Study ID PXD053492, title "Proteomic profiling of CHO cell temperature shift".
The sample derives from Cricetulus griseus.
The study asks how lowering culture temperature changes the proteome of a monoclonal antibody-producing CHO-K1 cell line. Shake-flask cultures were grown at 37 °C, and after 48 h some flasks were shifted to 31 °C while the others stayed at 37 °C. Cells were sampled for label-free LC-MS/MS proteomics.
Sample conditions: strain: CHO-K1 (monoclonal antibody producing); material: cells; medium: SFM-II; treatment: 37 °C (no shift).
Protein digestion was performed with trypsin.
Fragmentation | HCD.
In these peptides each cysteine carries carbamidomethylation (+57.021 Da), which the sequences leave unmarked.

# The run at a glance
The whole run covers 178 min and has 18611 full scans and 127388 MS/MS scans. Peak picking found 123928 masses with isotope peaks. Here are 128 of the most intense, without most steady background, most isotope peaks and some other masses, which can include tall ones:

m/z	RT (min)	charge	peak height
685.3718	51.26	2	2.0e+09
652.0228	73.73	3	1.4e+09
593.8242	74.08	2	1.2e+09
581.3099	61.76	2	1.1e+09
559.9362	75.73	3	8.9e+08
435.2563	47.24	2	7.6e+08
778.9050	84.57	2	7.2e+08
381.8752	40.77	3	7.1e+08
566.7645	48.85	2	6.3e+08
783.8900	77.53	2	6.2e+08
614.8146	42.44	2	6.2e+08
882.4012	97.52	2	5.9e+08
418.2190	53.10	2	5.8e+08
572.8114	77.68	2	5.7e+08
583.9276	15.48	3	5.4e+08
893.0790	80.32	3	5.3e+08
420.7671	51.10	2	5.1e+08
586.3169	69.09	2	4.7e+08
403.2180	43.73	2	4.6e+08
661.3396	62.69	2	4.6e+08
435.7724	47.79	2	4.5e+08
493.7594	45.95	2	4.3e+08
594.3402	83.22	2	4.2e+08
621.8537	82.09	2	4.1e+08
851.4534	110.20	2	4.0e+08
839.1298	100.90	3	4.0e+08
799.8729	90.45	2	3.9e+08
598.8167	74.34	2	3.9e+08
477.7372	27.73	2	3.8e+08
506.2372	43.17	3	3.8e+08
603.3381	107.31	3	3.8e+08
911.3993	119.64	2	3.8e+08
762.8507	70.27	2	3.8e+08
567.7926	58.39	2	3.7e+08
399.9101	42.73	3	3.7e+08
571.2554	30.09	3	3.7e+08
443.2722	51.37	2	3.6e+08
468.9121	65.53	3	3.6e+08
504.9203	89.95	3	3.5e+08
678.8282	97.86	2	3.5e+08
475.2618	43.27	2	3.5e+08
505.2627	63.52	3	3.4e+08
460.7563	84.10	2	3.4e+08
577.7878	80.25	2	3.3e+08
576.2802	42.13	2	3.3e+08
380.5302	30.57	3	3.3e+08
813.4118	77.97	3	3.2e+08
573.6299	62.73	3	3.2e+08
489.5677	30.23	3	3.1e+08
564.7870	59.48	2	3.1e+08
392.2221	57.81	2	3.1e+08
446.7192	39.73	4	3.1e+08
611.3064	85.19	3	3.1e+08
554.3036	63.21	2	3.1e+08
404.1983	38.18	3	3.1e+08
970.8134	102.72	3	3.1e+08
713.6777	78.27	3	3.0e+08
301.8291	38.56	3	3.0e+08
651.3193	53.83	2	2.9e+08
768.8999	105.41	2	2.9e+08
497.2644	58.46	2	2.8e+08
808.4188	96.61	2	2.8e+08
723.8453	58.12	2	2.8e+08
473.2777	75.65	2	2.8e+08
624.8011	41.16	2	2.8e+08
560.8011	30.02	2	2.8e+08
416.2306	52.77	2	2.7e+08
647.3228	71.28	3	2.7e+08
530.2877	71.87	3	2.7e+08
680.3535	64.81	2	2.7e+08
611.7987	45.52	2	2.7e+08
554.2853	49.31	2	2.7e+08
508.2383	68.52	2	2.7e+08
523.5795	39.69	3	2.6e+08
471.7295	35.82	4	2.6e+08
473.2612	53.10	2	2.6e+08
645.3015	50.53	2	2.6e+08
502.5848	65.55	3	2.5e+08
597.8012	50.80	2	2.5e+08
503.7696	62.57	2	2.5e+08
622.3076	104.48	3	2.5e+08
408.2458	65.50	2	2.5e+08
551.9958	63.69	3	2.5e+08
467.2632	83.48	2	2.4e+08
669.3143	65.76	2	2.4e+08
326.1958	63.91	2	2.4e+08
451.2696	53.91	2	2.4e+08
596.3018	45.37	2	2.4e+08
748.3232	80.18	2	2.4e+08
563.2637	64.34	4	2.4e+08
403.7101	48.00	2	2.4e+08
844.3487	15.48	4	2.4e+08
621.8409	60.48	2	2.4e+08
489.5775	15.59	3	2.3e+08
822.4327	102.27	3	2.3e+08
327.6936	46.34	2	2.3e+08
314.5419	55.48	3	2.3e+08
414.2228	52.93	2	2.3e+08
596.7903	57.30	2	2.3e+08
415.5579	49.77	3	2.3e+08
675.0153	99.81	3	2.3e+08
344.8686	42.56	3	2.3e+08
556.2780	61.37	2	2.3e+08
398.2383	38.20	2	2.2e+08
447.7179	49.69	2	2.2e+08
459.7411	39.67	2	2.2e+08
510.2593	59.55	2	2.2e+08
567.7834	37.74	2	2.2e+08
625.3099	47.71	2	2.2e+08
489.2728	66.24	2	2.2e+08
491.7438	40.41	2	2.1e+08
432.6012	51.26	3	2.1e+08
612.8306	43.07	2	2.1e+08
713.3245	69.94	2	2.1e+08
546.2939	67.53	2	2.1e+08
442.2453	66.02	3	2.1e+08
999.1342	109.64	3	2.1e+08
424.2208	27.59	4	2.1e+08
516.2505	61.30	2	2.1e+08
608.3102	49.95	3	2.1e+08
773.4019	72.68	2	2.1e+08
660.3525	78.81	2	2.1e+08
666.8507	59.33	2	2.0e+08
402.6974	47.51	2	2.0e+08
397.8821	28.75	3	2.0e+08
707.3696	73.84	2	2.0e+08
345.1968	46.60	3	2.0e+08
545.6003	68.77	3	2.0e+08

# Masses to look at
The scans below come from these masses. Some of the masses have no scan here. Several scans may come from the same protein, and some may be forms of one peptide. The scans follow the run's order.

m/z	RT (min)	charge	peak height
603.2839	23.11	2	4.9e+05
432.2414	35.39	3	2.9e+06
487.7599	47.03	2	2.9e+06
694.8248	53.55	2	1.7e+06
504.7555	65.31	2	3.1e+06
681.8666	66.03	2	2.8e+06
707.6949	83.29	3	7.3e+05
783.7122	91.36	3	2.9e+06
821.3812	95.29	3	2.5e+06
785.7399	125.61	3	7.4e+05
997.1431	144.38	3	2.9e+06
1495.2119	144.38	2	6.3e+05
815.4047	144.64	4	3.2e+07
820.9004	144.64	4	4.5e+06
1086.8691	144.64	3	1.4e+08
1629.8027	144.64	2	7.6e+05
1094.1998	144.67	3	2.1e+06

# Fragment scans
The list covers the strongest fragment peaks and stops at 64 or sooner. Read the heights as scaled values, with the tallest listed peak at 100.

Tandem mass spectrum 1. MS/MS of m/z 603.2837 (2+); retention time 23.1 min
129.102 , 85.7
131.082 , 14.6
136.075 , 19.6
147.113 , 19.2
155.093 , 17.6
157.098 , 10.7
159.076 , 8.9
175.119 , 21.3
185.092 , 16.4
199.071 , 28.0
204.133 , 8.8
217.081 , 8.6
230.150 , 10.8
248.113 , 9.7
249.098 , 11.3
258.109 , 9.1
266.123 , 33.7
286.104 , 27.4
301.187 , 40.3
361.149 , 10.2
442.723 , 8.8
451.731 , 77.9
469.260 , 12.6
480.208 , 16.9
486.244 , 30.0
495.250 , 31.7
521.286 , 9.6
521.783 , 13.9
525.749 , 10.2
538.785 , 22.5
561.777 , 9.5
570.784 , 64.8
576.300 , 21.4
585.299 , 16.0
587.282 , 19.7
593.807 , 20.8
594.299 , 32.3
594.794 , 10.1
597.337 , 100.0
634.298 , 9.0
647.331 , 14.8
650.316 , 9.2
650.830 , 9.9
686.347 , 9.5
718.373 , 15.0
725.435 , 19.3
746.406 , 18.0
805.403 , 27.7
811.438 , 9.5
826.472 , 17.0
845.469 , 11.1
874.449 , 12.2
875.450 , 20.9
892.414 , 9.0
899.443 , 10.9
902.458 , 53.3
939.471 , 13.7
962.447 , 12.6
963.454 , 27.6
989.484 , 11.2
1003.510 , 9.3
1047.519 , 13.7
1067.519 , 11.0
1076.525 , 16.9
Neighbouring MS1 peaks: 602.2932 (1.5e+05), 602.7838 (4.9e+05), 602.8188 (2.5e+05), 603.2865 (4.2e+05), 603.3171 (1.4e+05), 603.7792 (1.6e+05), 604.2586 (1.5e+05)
Sequence: DTSPSAASSTPGK
Assignment confidence: 99%
Could also be: none in contention
Fragment ions:
y1-H2O	129.10
y1	147.11
b2-H2O	199.07
y2	204.13
b2	217.08
b3-H2O	286.10
y3	301.19
y10-H2O^2+	442.72
y10^2+	451.73
y11-H2O^2+	486.24
y11^2+	495.25
y6	576.30
y7	647.33
y8	718.37
y9	805.40
y10	902.46
y11	989.48

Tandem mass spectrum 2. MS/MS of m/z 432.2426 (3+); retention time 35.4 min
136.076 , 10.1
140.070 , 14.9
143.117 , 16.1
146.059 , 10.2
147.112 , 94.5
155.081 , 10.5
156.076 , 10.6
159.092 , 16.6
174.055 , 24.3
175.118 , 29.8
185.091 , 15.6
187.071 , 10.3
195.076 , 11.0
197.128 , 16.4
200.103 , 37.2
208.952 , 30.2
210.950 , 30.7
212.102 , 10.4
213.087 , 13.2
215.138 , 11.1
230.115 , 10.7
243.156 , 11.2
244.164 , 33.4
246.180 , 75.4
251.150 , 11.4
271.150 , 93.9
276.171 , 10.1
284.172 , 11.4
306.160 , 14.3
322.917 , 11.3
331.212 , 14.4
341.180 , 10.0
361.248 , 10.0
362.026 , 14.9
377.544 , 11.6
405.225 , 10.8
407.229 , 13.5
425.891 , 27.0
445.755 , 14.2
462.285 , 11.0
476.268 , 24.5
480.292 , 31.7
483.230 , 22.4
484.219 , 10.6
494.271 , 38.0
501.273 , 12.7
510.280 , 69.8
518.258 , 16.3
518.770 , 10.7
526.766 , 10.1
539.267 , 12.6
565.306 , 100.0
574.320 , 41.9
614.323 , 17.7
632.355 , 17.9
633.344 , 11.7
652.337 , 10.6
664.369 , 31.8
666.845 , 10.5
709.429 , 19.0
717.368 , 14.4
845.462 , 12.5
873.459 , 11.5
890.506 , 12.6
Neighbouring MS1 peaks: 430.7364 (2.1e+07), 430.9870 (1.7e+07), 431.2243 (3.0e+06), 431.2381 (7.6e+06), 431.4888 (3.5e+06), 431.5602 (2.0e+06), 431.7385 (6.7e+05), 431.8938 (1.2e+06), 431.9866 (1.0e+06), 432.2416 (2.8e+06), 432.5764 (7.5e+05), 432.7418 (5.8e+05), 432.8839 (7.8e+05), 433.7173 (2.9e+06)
Sequence: FKETERPFIK
Assignment confidence: 70%
Could also be: none in contention
Fragment ions:
y1	147.11
b2	276.17
y7^2+	445.76
y8-H2O^2+	501.27
y8^2+	510.28
b8^2+	518.26
y9^2+	574.32
y7	890.51

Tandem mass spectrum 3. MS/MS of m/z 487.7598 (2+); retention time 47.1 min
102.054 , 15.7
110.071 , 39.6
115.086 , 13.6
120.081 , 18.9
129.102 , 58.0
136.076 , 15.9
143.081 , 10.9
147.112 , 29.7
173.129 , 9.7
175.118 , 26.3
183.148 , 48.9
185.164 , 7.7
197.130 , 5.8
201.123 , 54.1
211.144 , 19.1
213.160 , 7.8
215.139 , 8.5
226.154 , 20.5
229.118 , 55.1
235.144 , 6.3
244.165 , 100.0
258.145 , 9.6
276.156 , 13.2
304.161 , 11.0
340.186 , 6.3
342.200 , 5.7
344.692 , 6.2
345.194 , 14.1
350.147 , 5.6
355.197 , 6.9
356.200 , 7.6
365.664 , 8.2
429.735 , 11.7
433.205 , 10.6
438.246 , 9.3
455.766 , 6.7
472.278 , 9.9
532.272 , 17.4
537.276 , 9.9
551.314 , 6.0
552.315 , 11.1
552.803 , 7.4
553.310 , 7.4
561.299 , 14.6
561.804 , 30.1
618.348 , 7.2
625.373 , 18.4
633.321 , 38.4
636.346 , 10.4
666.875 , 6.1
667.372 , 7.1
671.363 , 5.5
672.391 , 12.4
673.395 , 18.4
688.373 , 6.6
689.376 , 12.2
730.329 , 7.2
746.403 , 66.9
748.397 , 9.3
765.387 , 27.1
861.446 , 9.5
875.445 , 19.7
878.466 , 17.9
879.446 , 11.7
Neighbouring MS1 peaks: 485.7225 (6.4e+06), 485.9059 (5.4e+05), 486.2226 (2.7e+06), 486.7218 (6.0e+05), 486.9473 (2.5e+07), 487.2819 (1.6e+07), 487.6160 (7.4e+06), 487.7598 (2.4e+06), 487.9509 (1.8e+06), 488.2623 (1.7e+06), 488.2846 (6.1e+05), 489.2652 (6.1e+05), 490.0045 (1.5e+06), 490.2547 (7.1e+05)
Sequence: VELTVEER
Assignment confidence: 99%
Could also be: none in contention
Fragment ions:
immonium E	102.05
y1	175.12
a2	201.12
b2	229.12
y2	304.16
b3	342.20
y3	433.21
y4	532.27
y5	633.32
b6	671.36
y6	746.40
y7	875.45

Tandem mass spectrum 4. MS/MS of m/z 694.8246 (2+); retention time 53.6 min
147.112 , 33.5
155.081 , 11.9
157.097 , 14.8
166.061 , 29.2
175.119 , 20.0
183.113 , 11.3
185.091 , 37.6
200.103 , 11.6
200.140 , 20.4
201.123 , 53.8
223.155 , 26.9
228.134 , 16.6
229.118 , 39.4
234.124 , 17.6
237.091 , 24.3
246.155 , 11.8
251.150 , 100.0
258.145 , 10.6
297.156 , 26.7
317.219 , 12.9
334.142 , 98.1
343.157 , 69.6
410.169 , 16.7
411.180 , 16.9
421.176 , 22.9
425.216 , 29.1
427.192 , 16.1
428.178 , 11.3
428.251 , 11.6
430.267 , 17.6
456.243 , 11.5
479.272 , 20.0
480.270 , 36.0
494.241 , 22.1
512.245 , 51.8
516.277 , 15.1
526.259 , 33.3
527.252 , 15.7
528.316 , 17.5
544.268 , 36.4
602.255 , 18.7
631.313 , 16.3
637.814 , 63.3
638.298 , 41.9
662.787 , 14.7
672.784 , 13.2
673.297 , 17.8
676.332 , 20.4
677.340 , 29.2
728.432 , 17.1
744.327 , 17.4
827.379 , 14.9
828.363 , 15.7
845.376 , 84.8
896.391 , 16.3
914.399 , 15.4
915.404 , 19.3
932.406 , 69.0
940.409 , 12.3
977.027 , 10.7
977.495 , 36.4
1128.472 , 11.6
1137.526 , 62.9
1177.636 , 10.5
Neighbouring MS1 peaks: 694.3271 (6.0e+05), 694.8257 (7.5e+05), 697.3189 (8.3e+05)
Sequence: QATSGVPAQQSPSM
Assignment confidence: 90%
Could also be: none in contention
Fragment ions:
b2	200.10
y2	237.09
internal PAQ	297.16
y3	334.14
y4	421.18
internal PAQQ	425.22
b5-H2O	427.19
b5-NH3	428.18
internal PAQQS	512.25
a6	516.28
b6-H2O	526.26
b6-NH3	527.25
b6	544.27
y8-H2O	827.38
y8-NH3	828.36
y8	845.38

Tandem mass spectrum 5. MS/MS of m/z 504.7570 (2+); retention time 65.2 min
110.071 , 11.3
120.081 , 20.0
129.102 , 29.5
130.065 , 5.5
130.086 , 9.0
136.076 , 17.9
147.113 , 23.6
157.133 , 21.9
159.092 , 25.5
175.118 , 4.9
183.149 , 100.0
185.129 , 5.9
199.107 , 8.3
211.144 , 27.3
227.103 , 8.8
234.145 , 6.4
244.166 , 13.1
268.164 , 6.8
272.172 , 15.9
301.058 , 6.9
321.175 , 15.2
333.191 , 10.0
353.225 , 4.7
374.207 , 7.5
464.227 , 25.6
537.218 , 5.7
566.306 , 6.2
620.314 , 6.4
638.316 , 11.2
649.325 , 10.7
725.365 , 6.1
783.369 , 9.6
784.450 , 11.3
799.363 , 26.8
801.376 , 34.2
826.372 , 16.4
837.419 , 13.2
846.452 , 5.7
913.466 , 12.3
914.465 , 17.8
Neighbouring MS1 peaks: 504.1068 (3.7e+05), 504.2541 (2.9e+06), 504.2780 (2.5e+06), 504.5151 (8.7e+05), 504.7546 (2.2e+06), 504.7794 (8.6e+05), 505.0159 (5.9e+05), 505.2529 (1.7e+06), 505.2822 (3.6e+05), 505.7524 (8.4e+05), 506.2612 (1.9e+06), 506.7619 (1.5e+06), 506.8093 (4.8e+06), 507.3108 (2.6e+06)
Sequence: unknown

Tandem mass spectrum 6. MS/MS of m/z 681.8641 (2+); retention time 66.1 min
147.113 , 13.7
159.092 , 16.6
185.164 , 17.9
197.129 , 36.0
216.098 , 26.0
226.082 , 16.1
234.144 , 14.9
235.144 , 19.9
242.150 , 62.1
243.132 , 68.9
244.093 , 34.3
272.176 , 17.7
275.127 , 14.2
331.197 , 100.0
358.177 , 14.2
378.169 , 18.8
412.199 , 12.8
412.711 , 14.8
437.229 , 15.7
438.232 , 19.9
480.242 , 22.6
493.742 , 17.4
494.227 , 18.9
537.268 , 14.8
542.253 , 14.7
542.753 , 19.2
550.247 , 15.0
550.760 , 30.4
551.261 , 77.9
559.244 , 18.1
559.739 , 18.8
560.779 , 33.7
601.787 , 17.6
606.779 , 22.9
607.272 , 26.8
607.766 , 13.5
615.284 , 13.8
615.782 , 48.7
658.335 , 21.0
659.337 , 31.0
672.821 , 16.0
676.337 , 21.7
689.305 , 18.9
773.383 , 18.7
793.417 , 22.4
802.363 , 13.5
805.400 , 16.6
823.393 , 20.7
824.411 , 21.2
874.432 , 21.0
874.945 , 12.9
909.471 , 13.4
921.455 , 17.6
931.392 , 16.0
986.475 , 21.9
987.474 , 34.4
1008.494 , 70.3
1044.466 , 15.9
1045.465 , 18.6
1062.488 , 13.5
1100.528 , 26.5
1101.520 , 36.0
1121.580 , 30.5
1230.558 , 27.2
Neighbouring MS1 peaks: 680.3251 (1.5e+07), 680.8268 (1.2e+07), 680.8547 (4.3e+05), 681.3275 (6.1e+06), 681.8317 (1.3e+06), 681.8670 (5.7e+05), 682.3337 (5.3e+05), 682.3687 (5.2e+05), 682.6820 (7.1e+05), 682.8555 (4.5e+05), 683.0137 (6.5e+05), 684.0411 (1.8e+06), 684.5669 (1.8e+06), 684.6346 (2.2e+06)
Sequence: AAVISQSEFVPSK
Assignment confidence: 99%
Could also be: none in contention
Fragment ions:
y1	147.11
y2	234.14
b3	242.15
y3	331.20
y7	793.42
y8	921.46
y9	1008.49
y10	1121.58

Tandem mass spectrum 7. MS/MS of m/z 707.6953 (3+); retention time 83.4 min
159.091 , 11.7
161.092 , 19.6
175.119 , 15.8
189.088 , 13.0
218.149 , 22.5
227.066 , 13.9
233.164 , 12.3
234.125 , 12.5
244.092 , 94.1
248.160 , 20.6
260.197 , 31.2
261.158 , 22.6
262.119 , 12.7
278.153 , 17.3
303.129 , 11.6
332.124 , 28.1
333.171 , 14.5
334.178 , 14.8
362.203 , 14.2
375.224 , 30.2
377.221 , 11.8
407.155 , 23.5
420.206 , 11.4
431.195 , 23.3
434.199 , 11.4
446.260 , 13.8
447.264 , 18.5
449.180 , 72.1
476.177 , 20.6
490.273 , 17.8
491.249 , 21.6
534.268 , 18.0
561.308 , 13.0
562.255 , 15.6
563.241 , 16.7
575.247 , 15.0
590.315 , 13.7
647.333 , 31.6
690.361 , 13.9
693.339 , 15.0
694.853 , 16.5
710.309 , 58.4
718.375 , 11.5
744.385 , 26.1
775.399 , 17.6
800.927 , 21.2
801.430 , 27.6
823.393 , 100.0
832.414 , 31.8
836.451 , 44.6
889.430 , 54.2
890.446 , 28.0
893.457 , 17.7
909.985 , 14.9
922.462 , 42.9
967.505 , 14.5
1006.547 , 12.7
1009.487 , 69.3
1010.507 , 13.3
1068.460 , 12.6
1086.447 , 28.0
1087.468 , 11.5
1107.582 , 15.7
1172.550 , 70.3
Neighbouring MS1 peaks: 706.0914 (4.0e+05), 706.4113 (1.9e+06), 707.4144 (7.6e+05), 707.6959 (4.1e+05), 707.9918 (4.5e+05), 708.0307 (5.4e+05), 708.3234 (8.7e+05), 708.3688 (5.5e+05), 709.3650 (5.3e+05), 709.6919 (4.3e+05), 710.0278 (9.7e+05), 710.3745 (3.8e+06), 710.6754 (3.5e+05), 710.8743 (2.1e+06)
Sequence: TSNFALVGSHTLSLSSVGDTK
Assignment confidence: 99%
Could also be: none in contention
Fragment ions:
a2	161.09
b2	189.09
y2	248.16
b3	303.13
y4	420.21
y7	693.34
y14^2+	694.85
y15^2+	744.39
y16^2+	800.93
y16^2+ isotope	801.43
y17^2+	836.45
y9	893.46
y18^2+	909.99
y10	1006.55
y20^2+	1010.51
y11	1107.58
Further peaks fit a co-eluting peptide: DQYSVIFESGDR (2+), giving y1 175.12, b2 244.09, b3 407.16, y4 434.20, y5 563.24, y6 710.31, y7 823.39, y8 922.46, y9 1009.49, y10 1172.55

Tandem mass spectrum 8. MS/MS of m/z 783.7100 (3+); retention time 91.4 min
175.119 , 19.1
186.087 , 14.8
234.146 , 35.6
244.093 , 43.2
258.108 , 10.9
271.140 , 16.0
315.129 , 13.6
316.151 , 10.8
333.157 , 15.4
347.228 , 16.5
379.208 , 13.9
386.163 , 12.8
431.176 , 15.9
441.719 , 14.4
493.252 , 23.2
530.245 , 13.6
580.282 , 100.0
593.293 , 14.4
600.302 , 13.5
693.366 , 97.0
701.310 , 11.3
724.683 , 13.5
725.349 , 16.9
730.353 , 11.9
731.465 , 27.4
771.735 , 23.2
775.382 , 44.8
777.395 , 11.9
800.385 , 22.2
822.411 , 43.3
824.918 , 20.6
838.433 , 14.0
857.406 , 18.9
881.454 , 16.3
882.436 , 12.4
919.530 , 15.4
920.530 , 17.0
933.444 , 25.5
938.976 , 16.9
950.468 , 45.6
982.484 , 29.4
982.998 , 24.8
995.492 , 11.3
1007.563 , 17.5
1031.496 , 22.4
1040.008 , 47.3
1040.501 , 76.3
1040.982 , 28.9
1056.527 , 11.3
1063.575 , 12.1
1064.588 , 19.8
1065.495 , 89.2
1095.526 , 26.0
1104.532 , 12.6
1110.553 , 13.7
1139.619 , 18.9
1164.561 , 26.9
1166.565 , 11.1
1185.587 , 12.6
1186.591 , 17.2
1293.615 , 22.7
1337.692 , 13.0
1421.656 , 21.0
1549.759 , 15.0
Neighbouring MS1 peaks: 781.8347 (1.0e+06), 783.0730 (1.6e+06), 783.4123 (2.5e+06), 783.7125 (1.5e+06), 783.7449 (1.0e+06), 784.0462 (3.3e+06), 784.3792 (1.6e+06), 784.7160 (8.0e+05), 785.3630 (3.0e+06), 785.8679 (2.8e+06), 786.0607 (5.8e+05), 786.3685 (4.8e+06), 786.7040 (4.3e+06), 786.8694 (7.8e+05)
Sequence: AAQDSDLVKQEVDQELSNGFR
Assignment confidence: 99%
Could also be: none in contention
Fragment ions:
y1	175.12
internal QD	244.09
internal QE	258.11
b3	271.14
internal AQD	315.13
internal SDL	316.15
y3	379.21
b4	386.16
internal DSDL	431.18
y4	493.25
y5	580.28
b11^2+	593.29
y6	693.37
b7	701.31
y13^2+	775.38
b8	800.39
y7	822.41
y14^2+	824.92
y15^2+	881.45
y8-NH3	933.44
y16^2+	938.98
y8	950.47
y17^2+	982.48
y18-NH3^2+	1031.50
y18^2+	1040.01
b10	1056.53
y9	1065.50
y19-NH3^2+	1095.53
y10	1164.56
b11	1185.59
b11 isotope	1186.59
y11	1293.62
y12	1421.66
y13	1549.76

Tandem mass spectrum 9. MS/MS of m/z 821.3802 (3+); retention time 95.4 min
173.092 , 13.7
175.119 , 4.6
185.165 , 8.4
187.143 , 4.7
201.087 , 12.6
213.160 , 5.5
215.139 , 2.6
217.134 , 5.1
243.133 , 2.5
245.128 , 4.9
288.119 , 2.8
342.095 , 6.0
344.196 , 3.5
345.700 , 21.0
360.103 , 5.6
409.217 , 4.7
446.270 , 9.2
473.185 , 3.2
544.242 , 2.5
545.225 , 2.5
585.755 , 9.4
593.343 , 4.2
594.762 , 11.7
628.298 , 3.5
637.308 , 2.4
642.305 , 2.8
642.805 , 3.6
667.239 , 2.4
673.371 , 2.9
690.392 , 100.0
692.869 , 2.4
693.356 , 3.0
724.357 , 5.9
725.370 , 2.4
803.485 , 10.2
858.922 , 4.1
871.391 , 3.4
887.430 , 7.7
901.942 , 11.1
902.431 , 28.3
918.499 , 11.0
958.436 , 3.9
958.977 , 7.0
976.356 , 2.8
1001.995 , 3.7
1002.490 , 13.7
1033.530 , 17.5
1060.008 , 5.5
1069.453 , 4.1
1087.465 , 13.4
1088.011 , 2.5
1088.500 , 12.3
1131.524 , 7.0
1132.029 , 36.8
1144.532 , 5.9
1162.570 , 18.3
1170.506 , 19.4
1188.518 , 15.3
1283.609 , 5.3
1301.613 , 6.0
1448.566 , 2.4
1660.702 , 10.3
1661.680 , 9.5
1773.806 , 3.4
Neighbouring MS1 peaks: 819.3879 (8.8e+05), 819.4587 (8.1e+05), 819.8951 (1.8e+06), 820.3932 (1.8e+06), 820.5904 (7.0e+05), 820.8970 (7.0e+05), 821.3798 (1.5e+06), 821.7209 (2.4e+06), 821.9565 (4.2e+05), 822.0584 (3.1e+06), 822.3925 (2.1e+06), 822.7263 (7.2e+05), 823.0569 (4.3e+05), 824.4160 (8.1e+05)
Sequence: AESGDSISSEDRDLLYSIDAYR
Assignment confidence: 90%
Could also be: none in contention
Fragment ions:
a2	173.09
y1	175.12
b2	201.09
b3	288.12
y3	409.22
y11^2+	692.87
y6	724.36
y7	887.43
y15^2+	901.94
y17^2+	1002.00
y19^2+	1088.01
y20^2+	1131.52
b21^2+	1144.53

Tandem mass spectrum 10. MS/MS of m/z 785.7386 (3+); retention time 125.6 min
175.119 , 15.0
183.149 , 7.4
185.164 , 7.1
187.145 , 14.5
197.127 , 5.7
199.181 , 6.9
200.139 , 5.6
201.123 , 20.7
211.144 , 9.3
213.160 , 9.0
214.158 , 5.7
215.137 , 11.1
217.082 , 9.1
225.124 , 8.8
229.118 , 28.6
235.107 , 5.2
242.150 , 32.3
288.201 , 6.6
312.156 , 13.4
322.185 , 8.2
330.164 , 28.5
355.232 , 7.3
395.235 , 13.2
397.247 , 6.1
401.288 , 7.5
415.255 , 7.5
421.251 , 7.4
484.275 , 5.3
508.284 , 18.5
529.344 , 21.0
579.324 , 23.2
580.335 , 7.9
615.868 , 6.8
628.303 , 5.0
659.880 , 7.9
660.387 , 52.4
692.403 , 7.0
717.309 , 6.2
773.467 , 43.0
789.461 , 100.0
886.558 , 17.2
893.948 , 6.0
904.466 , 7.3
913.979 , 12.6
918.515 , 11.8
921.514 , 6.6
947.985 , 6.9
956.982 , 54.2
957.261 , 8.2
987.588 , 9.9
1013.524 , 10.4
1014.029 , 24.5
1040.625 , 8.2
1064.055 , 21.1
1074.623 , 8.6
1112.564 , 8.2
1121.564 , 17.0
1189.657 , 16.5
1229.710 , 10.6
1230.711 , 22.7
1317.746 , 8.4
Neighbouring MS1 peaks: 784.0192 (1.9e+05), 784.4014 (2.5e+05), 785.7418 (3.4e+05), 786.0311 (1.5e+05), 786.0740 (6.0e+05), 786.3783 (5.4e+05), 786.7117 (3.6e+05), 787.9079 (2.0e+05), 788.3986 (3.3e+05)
Sequence: LDTLSEESYKDSTLIMQLLR
Assignment confidence: 99%
Could also be: none in contention
Fragment ions:
y1	175.12
internal TL-CO	187.15
internal TL-H2O	197.13
a2	201.12
internal TL	215.14
internal DT	217.08
b2	229.12
internal QL	242.15
y2	288.20
b3-H2O	312.16
y5-NH3^2+	322.19
b3	330.16
internal QLL	355.23
y3	401.29
internal STLI	415.26
y4	529.34
y5	660.39
y6	773.47
y7	886.56
y15-H2O^2+	904.47
y16-H2O^2+	947.99
y16^2+	956.98
y8	987.59
y17^2+	1013.52
y17^2+ isotope	1014.03
y18^2+	1064.06
y9	1074.62
y19-H2O^2+	1112.56
y19^2+	1121.56
y10	1189.66
y11	1317.75

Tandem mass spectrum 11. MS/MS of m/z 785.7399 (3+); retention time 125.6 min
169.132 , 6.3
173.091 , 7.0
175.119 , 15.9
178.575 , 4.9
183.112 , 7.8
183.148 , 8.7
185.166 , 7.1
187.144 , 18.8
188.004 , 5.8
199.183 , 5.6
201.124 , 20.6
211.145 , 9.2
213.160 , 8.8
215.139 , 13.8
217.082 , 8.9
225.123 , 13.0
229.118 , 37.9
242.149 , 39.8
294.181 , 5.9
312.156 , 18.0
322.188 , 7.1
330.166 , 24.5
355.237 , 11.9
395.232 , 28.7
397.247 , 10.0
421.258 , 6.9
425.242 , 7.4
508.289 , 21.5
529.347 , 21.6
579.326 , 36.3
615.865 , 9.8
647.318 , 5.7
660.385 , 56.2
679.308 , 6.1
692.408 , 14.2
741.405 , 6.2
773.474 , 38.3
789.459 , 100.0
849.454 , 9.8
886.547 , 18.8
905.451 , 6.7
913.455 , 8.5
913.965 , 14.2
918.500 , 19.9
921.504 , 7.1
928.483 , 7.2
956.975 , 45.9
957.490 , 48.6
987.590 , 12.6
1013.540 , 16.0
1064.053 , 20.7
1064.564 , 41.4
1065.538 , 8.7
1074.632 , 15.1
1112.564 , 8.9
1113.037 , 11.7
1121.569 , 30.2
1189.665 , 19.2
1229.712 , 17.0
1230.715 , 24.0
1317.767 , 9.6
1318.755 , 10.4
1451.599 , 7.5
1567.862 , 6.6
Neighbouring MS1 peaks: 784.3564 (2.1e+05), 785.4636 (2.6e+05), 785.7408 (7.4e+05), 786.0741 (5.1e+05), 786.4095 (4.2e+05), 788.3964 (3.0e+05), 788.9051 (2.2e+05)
The same precursor as scan 10 and at about the same time. Recurring here: scan 10's y8, y9, y10, y11, y16^2+, y17^2+, y18^2+ and y19^2+.
Sequence: LDTLSEESYKDSTLIMQLLR
Assignment confidence: 99%
Could also be: none in contention
Fragment ions:
y1	175.12
internal TL-CO	187.14
a2	201.12
internal TL	215.14
internal DT	217.08
b2	229.12
internal QL	242.15
b3-H2O	312.16
y5-NH3^2+	322.19
b3	330.17
internal QLL	355.24
b4-H2O	425.24
y4	529.35
y5	660.39
y6	773.47
y7	886.55
y15^2+	913.46
y15^2+ isotope	913.97
y16^2+	956.98
y8	987.59
y17^2+	1013.54
y18^2+	1064.05
y9	1074.63
y19-H2O^2+	1112.56
y19-NH3^2+	1113.04
y19^2+	1121.57
y10	1189.67
y11	1317.77
y13	1567.86

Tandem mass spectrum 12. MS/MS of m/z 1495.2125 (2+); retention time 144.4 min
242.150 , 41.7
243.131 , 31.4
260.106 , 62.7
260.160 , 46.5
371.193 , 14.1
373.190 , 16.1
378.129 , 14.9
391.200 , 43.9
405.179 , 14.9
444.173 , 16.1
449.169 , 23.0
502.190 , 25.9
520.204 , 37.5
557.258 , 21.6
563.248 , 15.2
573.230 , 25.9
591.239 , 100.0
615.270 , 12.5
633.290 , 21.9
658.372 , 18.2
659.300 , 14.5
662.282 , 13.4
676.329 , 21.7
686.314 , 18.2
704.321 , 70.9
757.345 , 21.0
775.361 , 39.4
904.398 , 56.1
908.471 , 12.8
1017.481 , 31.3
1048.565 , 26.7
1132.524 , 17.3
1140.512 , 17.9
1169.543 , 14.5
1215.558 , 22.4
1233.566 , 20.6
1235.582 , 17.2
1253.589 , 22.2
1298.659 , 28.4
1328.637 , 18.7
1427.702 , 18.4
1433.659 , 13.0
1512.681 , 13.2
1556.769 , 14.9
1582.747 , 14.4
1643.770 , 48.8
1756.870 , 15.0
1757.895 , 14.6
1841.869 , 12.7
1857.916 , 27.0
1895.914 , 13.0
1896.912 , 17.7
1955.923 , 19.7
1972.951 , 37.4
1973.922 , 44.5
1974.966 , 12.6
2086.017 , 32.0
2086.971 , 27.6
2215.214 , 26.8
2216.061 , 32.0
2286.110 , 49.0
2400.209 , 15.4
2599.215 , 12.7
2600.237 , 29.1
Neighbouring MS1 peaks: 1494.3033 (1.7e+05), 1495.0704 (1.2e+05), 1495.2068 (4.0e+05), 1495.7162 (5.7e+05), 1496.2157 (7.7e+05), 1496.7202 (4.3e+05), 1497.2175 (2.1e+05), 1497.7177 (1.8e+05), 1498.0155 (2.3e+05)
Sequence: AAFDDAIAELDTLSEESYKDSTLIMQL
Assignment confidence: 99%
Could also be: none in contention
Fragment ions:
y2-H2O	242.15
y2-NH3	243.13
internal MQ	260.11
y2	260.16
internal DAIA	371.19
y3-H2O	373.19
internal FDD	378.13
y3	391.20
b4	405.18
internal AFDD	449.17
b5-H2O	502.19
b5	520.20
a6	563.25
b6-H2O	573.23
b6	591.24
a7	676.33
b7-H2O	686.31
b7	704.32
b8-H2O	757.35
b8	775.36
b9	904.40
b10	1017.48
y9	1048.57
b11	1132.52
b12-H2O	1215.56
b12	1233.57
y11	1298.66
b13-H2O	1328.64
y12	1427.70
b14	1433.66
y13	1556.77
y14	1643.77
y15	1756.87
y16	1857.92
y17-NH3	1955.92
y17	1972.95
y18	2086.02
y20	2286.11
b24	2599.22
b24 isotope	2600.24

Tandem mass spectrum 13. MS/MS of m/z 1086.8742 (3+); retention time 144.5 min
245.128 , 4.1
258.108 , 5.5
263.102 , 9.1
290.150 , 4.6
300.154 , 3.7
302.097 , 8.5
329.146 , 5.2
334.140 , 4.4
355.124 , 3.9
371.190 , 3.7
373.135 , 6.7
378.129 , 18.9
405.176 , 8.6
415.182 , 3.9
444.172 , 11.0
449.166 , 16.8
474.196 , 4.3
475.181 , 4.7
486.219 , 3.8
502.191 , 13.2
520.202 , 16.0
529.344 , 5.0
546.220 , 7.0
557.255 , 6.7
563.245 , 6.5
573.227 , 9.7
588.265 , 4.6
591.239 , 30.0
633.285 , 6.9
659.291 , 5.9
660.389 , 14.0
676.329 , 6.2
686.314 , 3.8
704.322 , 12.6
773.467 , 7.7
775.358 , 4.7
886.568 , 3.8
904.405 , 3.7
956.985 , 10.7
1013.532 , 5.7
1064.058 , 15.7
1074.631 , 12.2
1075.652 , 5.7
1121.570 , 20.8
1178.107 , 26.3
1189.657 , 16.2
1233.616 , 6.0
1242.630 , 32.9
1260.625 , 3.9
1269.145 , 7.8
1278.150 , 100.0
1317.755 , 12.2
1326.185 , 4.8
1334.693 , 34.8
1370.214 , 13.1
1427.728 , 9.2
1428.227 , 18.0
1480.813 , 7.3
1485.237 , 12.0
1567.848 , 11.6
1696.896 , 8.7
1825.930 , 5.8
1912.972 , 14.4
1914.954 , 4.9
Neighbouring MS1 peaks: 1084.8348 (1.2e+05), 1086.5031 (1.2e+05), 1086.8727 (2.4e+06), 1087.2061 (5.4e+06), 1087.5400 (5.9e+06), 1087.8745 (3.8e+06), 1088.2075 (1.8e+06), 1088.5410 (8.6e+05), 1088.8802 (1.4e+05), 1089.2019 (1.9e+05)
Against scan 12, this peptide measures about 269.19 Da heavier. Shared peaks include scan 12's b4, b5, b6, b7, b8 and b9. Moved by the same mass: scan 12's y2 to 529.34 (y4 here), y3 to 660.39 (y5 here), y9 to 1317.76 (y11 here), y11 to 1567.85 (y13 here), y12 to 1696.90 (y14 here).
Sequence: AAFDDAIAELDTLSEESYKDSTLIMQLLR
Assignment confidence: 99%
Could also be: none in contention
Fragment ions:
internal FD	263.10
b3	290.15
internal DAI	300.15
internal DDA	302.10
internal AFD	334.14
internal DAIA	371.19
internal FDD	378.13
b4	405.18
internal DDAI	415.18
internal AFDD	449.17
b5-H2O	502.19
b5	520.20
y4	529.34
a6	563.25
b6-H2O	573.23
b6	591.24
y5	660.39
a7	676.33
b7-H2O	686.31
b7	704.32
y6	773.47
b8	775.36
b9	904.41
y16^2+	956.99
y17^2+	1013.53
y18^2+	1064.06
y9	1074.63
y19^2+	1121.57
y20^2+	1178.11
y10	1189.66
y21-H2O^2+	1233.62
y21^2+	1242.63
y22-H2O^2+	1269.15
y22^2+	1278.15
y11	1317.76
y23-NH3^2+	1326.19
y23^2+	1334.69
y24^2+	1370.21
y25^2+	1427.73
y25^2+ isotope	1428.23
y12	1480.81
y26^2+	1485.24
y13	1567.85
y14	1696.90
y15	1825.93
y16	1912.97

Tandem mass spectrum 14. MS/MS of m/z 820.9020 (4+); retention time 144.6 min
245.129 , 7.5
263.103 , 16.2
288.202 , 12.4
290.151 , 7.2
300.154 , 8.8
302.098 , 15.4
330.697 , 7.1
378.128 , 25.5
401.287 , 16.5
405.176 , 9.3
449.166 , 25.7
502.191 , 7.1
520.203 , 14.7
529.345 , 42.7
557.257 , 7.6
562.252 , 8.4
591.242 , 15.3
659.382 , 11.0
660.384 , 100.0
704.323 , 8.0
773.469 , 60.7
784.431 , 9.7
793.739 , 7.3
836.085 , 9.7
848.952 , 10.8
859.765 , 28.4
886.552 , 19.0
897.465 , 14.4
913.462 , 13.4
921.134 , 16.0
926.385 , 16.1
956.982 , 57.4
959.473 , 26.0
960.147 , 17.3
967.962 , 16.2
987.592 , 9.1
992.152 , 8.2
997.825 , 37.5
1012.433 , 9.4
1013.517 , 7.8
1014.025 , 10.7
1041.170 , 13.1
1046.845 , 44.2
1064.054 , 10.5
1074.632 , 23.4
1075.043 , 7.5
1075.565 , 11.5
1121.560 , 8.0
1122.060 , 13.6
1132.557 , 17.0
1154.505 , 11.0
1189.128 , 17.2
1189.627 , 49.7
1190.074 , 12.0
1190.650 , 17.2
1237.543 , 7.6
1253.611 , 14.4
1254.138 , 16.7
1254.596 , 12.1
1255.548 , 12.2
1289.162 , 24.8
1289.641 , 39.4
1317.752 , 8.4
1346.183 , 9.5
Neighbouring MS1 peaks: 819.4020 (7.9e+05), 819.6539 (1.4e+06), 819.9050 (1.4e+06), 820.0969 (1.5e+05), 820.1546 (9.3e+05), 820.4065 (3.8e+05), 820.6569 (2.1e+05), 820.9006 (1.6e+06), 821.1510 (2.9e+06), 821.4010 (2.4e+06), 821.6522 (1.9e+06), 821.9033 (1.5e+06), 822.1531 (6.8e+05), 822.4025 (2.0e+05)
Against scan 13, this peptide measures about 21.98 Da heavier. Recurring here: scan 13's y5, y6, y9, y11, y16^2+, y17^2+, y18^2+ and y19^2+. Moved by the same mass, divided by the ion's charge: that scan's b9 to 926.39, y21^2+ to 1253.61, y22^2+ to 1289.16.
Sequence: AAFDDAIAELDTLSEESYKDSTLIMQLLR, carrying a sodium ion in place of a proton (+21.982 Da) at an undetermined site
Assignment confidence: 90%
Could also be: none in contention
Fragment ions:
internal IM	245.13
internal FD	263.10
y2	288.20
b3	290.15
internal DAI	300.15
internal DDA	302.10
y5^2+	330.70
internal FDD	378.13
y3	401.29
b4	405.18
internal AFDD	449.17
b5-H2O	502.19
b5	520.20
y4	529.35
b6	591.24
y11^2+	659.38
y5	660.38
b7	704.32
y6	773.47
y13^2+	784.43
y21^3+	836.09
y14^2+	848.95
y22^3+	859.77
y7	886.55
y23^3+	897.47
y15^2+	913.46
y24^3+	921.13
b9	926.39
y16^2+	956.98
y25^3+	959.47
y8	987.59
y26^3+	997.83
y17^2+	1013.52
y17^2+ isotope	1014.03
y27^3+	1046.85
y18^2+	1064.05
y9	1074.63
y19^2+	1121.56
y19^2+ isotope	1122.06
b11	1154.51
b12-H2O	1237.54
y21^2+	1253.61
b12	1255.55
y22^2+	1289.16
y11	1317.75

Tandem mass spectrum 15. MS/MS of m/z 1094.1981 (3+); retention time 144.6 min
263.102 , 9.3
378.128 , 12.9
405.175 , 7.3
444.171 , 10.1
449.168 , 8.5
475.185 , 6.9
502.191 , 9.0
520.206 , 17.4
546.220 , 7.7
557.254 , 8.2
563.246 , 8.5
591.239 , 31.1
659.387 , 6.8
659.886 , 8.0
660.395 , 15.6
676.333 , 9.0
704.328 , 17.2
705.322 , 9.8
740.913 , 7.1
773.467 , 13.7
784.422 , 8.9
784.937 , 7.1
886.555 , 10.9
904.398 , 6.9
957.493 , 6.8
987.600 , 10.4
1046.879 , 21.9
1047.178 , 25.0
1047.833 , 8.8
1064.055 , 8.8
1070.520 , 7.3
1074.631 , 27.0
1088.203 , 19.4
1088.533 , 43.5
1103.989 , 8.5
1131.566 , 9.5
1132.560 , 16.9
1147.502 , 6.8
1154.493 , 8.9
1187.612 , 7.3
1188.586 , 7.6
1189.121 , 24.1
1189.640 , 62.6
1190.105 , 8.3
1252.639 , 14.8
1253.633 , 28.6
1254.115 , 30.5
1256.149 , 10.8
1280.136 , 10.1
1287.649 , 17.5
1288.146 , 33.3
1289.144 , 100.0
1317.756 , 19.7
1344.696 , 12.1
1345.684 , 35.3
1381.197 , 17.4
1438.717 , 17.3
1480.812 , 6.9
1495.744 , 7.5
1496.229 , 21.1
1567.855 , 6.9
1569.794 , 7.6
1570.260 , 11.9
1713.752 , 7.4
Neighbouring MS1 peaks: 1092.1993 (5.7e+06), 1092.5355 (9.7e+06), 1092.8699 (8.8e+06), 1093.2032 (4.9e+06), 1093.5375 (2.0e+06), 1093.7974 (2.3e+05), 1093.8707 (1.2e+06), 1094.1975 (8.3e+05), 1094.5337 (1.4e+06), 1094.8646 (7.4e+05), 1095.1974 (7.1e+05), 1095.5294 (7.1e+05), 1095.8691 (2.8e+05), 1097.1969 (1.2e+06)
The same neutral mass as scan 14, at another charge and at about the same time. A modification may sit on another residue here, which would move the fragments between the two sites. The peaks in common include that scan's y8, y9, y11, y11^2+, y13^2+, y18^2+, y21^2+ and y22^2+.
Sequence: AAFDDAIAELDTLSEESYKDSTLIMQLLR plus a sodium ion in place of a proton (+21.982 Da), site not determined
Assignment confidence: 90%
Could also be: none in contention
Fragment ions:
internal FD	263.10
internal FDD	378.13
b4	405.18
internal AFDD	449.17
b5-H2O	502.19
b5	520.21
a6	563.25
b6	591.24
y11^2+	659.39
y11^2+ isotope	659.89
y5	660.40
a7	676.33
b7	704.33
y12^2+	740.91
y6	773.47
y13^2+	784.42
y7	886.56
b9	904.40
y8	987.60
y18^2+	1064.06
y28^3+	1070.52
y9	1074.63
parent-H2O^3+	1088.20
parent-NH3^3+	1088.53
b20^2+	1103.99
y19^2+	1132.56
b21^2+	1147.50
b11	1154.49
y20^2+	1189.12
y10	1189.64
y21^2+	1253.63
y22-H2O^2+	1280.14
y22^2+	1289.14
y11	1317.76
y23^2+	1345.68
y24^2+	1381.20
y25^2+	1438.72
y12	1480.81
y26^2+	1496.23
y13	1567.86
b16	1713.75

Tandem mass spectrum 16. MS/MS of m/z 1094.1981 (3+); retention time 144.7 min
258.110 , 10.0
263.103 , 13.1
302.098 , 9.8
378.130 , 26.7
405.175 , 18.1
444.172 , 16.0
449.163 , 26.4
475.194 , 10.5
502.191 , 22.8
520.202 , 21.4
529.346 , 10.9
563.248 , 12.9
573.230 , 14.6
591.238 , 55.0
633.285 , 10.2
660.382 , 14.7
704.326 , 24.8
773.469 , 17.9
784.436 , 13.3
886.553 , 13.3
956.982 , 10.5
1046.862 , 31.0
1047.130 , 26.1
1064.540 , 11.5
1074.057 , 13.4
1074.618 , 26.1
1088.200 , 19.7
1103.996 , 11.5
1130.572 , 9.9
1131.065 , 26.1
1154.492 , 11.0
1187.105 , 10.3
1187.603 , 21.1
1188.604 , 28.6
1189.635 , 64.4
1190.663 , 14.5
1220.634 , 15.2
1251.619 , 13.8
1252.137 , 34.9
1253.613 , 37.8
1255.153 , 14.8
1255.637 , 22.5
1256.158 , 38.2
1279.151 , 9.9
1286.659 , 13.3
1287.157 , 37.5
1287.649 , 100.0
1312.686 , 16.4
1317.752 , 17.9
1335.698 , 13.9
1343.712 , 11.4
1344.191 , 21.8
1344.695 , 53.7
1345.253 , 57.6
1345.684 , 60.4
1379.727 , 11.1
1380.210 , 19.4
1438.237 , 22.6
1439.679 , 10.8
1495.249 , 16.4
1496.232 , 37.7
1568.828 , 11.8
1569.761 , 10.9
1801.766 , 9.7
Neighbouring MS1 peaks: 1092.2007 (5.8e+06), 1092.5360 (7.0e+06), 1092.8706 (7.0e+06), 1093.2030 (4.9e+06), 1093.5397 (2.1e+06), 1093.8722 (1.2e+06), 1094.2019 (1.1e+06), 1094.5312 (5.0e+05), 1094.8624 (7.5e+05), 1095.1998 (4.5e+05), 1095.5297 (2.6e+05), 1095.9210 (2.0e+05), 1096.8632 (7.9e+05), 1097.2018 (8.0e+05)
The same precursor as scan 15 and at about the same time. A modification may sit on another residue here, which would move the fragments between the two sites. Shared peaks include scan 15's y6, y7, y9, y11, y13^2+, y21^2+, y23^2+ and y26^2+.
Sequence: AAFDDAIAELDTLSEESYKDSTLIMQLLR and a sodium ion in place of a proton (+21.982 Da), position not fixed by the fragments
Assignment confidence: 90%
Could also be: none in contention
Fragment ions:
internal DDA	302.10
internal FDD	378.13
b4	405.18
internal AFDD	449.16
b5-H2O	502.19
b5	520.20
y4	529.35
a6	563.25
b6-H2O	573.23
b6	591.24
y5	660.38
b7	704.33
y6	773.47
y13^2+	784.44
y7	886.55
y16^2+	956.98
y9	1074.62
parent-H2O^3+	1088.20
b20^2+	1104.00
b11	1154.49
y21^2+	1253.61
y11	1317.75
y23^2+	1345.68
y26^2+	1496.23
y27^2+	1569.76

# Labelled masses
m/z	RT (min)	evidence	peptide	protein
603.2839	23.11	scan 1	DTSPSAASSTPGK	Anillin (G3I0R8)
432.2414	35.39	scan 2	FKETERPFIK (uncertain)	Anillin (G3I0R8), if the peptide is right
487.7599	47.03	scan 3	VELTVEER	14-3-3 protein epsilon (A0A8C2LRM9)
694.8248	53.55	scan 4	QATSGVPAQQSPSM	Kdm1a
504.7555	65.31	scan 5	unknown	-
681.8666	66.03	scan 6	AAVISQSEFVPSK	Anillin (G3I0R8)
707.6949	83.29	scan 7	TSNFALVGSHTLSLSSVGDTK	Anillin (G3I0R8)
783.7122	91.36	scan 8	AAQDSDLVKQEVDQELSNGFR	Tor1aip1
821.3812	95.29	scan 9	AESGDSISSEDRDLLYSIDAYR	Anillin (G3I0R8)
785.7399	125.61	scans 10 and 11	LDTLSEESYKDSTLIMQLLR	14-3-3 protein epsilon (A0A8C2LRM9)
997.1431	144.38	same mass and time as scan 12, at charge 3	AAFDDAIAELDTLSEESYKDSTLIMQL	14-3-3 protein epsilon (A0A8C2LRM9)
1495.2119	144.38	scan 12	AAFDDAIAELDTLSEESYKDSTLIMQL	14-3-3 protein epsilon (A0A8C2LRM9)
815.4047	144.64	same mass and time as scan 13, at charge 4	AAFDDAIAELDTLSEESYKDSTLIMQLLR	14-3-3 protein epsilon (A0A8C2LRM9)
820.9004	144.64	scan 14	AAFDDAIAELDTLSEESYKDSTLIMQLLR plus a sodium ion in place of a proton (+21.982 Da), site not determined	14-3-3 protein epsilon (A0A8C2LRM9)
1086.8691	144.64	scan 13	AAFDDAIAELDTLSEESYKDSTLIMQLLR	14-3-3 protein epsilon (A0A8C2LRM9)
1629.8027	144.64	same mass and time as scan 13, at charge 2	AAFDDAIAELDTLSEESYKDSTLIMQLLR	14-3-3 protein epsilon (A0A8C2LRM9)
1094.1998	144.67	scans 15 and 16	AAFDDAIAELDTLSEESYKDSTLIMQLLR + a sodium ion in place of a proton (+21.982 Da) (site open)	14-3-3 protein epsilon (A0A8C2LRM9)

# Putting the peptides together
- Scans 1, 6, 7 and 9: 4 peptides of Anillin (I79_016957, G3I0R8). These scans cover residues 630-642, 651-672, 786-798 and 933-953 of its 1121 residues. Scan 2 may belong here too.
- Scans 3, 10, 11, 12, 13, 14, 15 and 16: 4 peptides of 14-3-3 protein epsilon (LOC100753603, A0A8C2LRM9). These scans cover residues 35-42 and 197-225 of its 255 residues.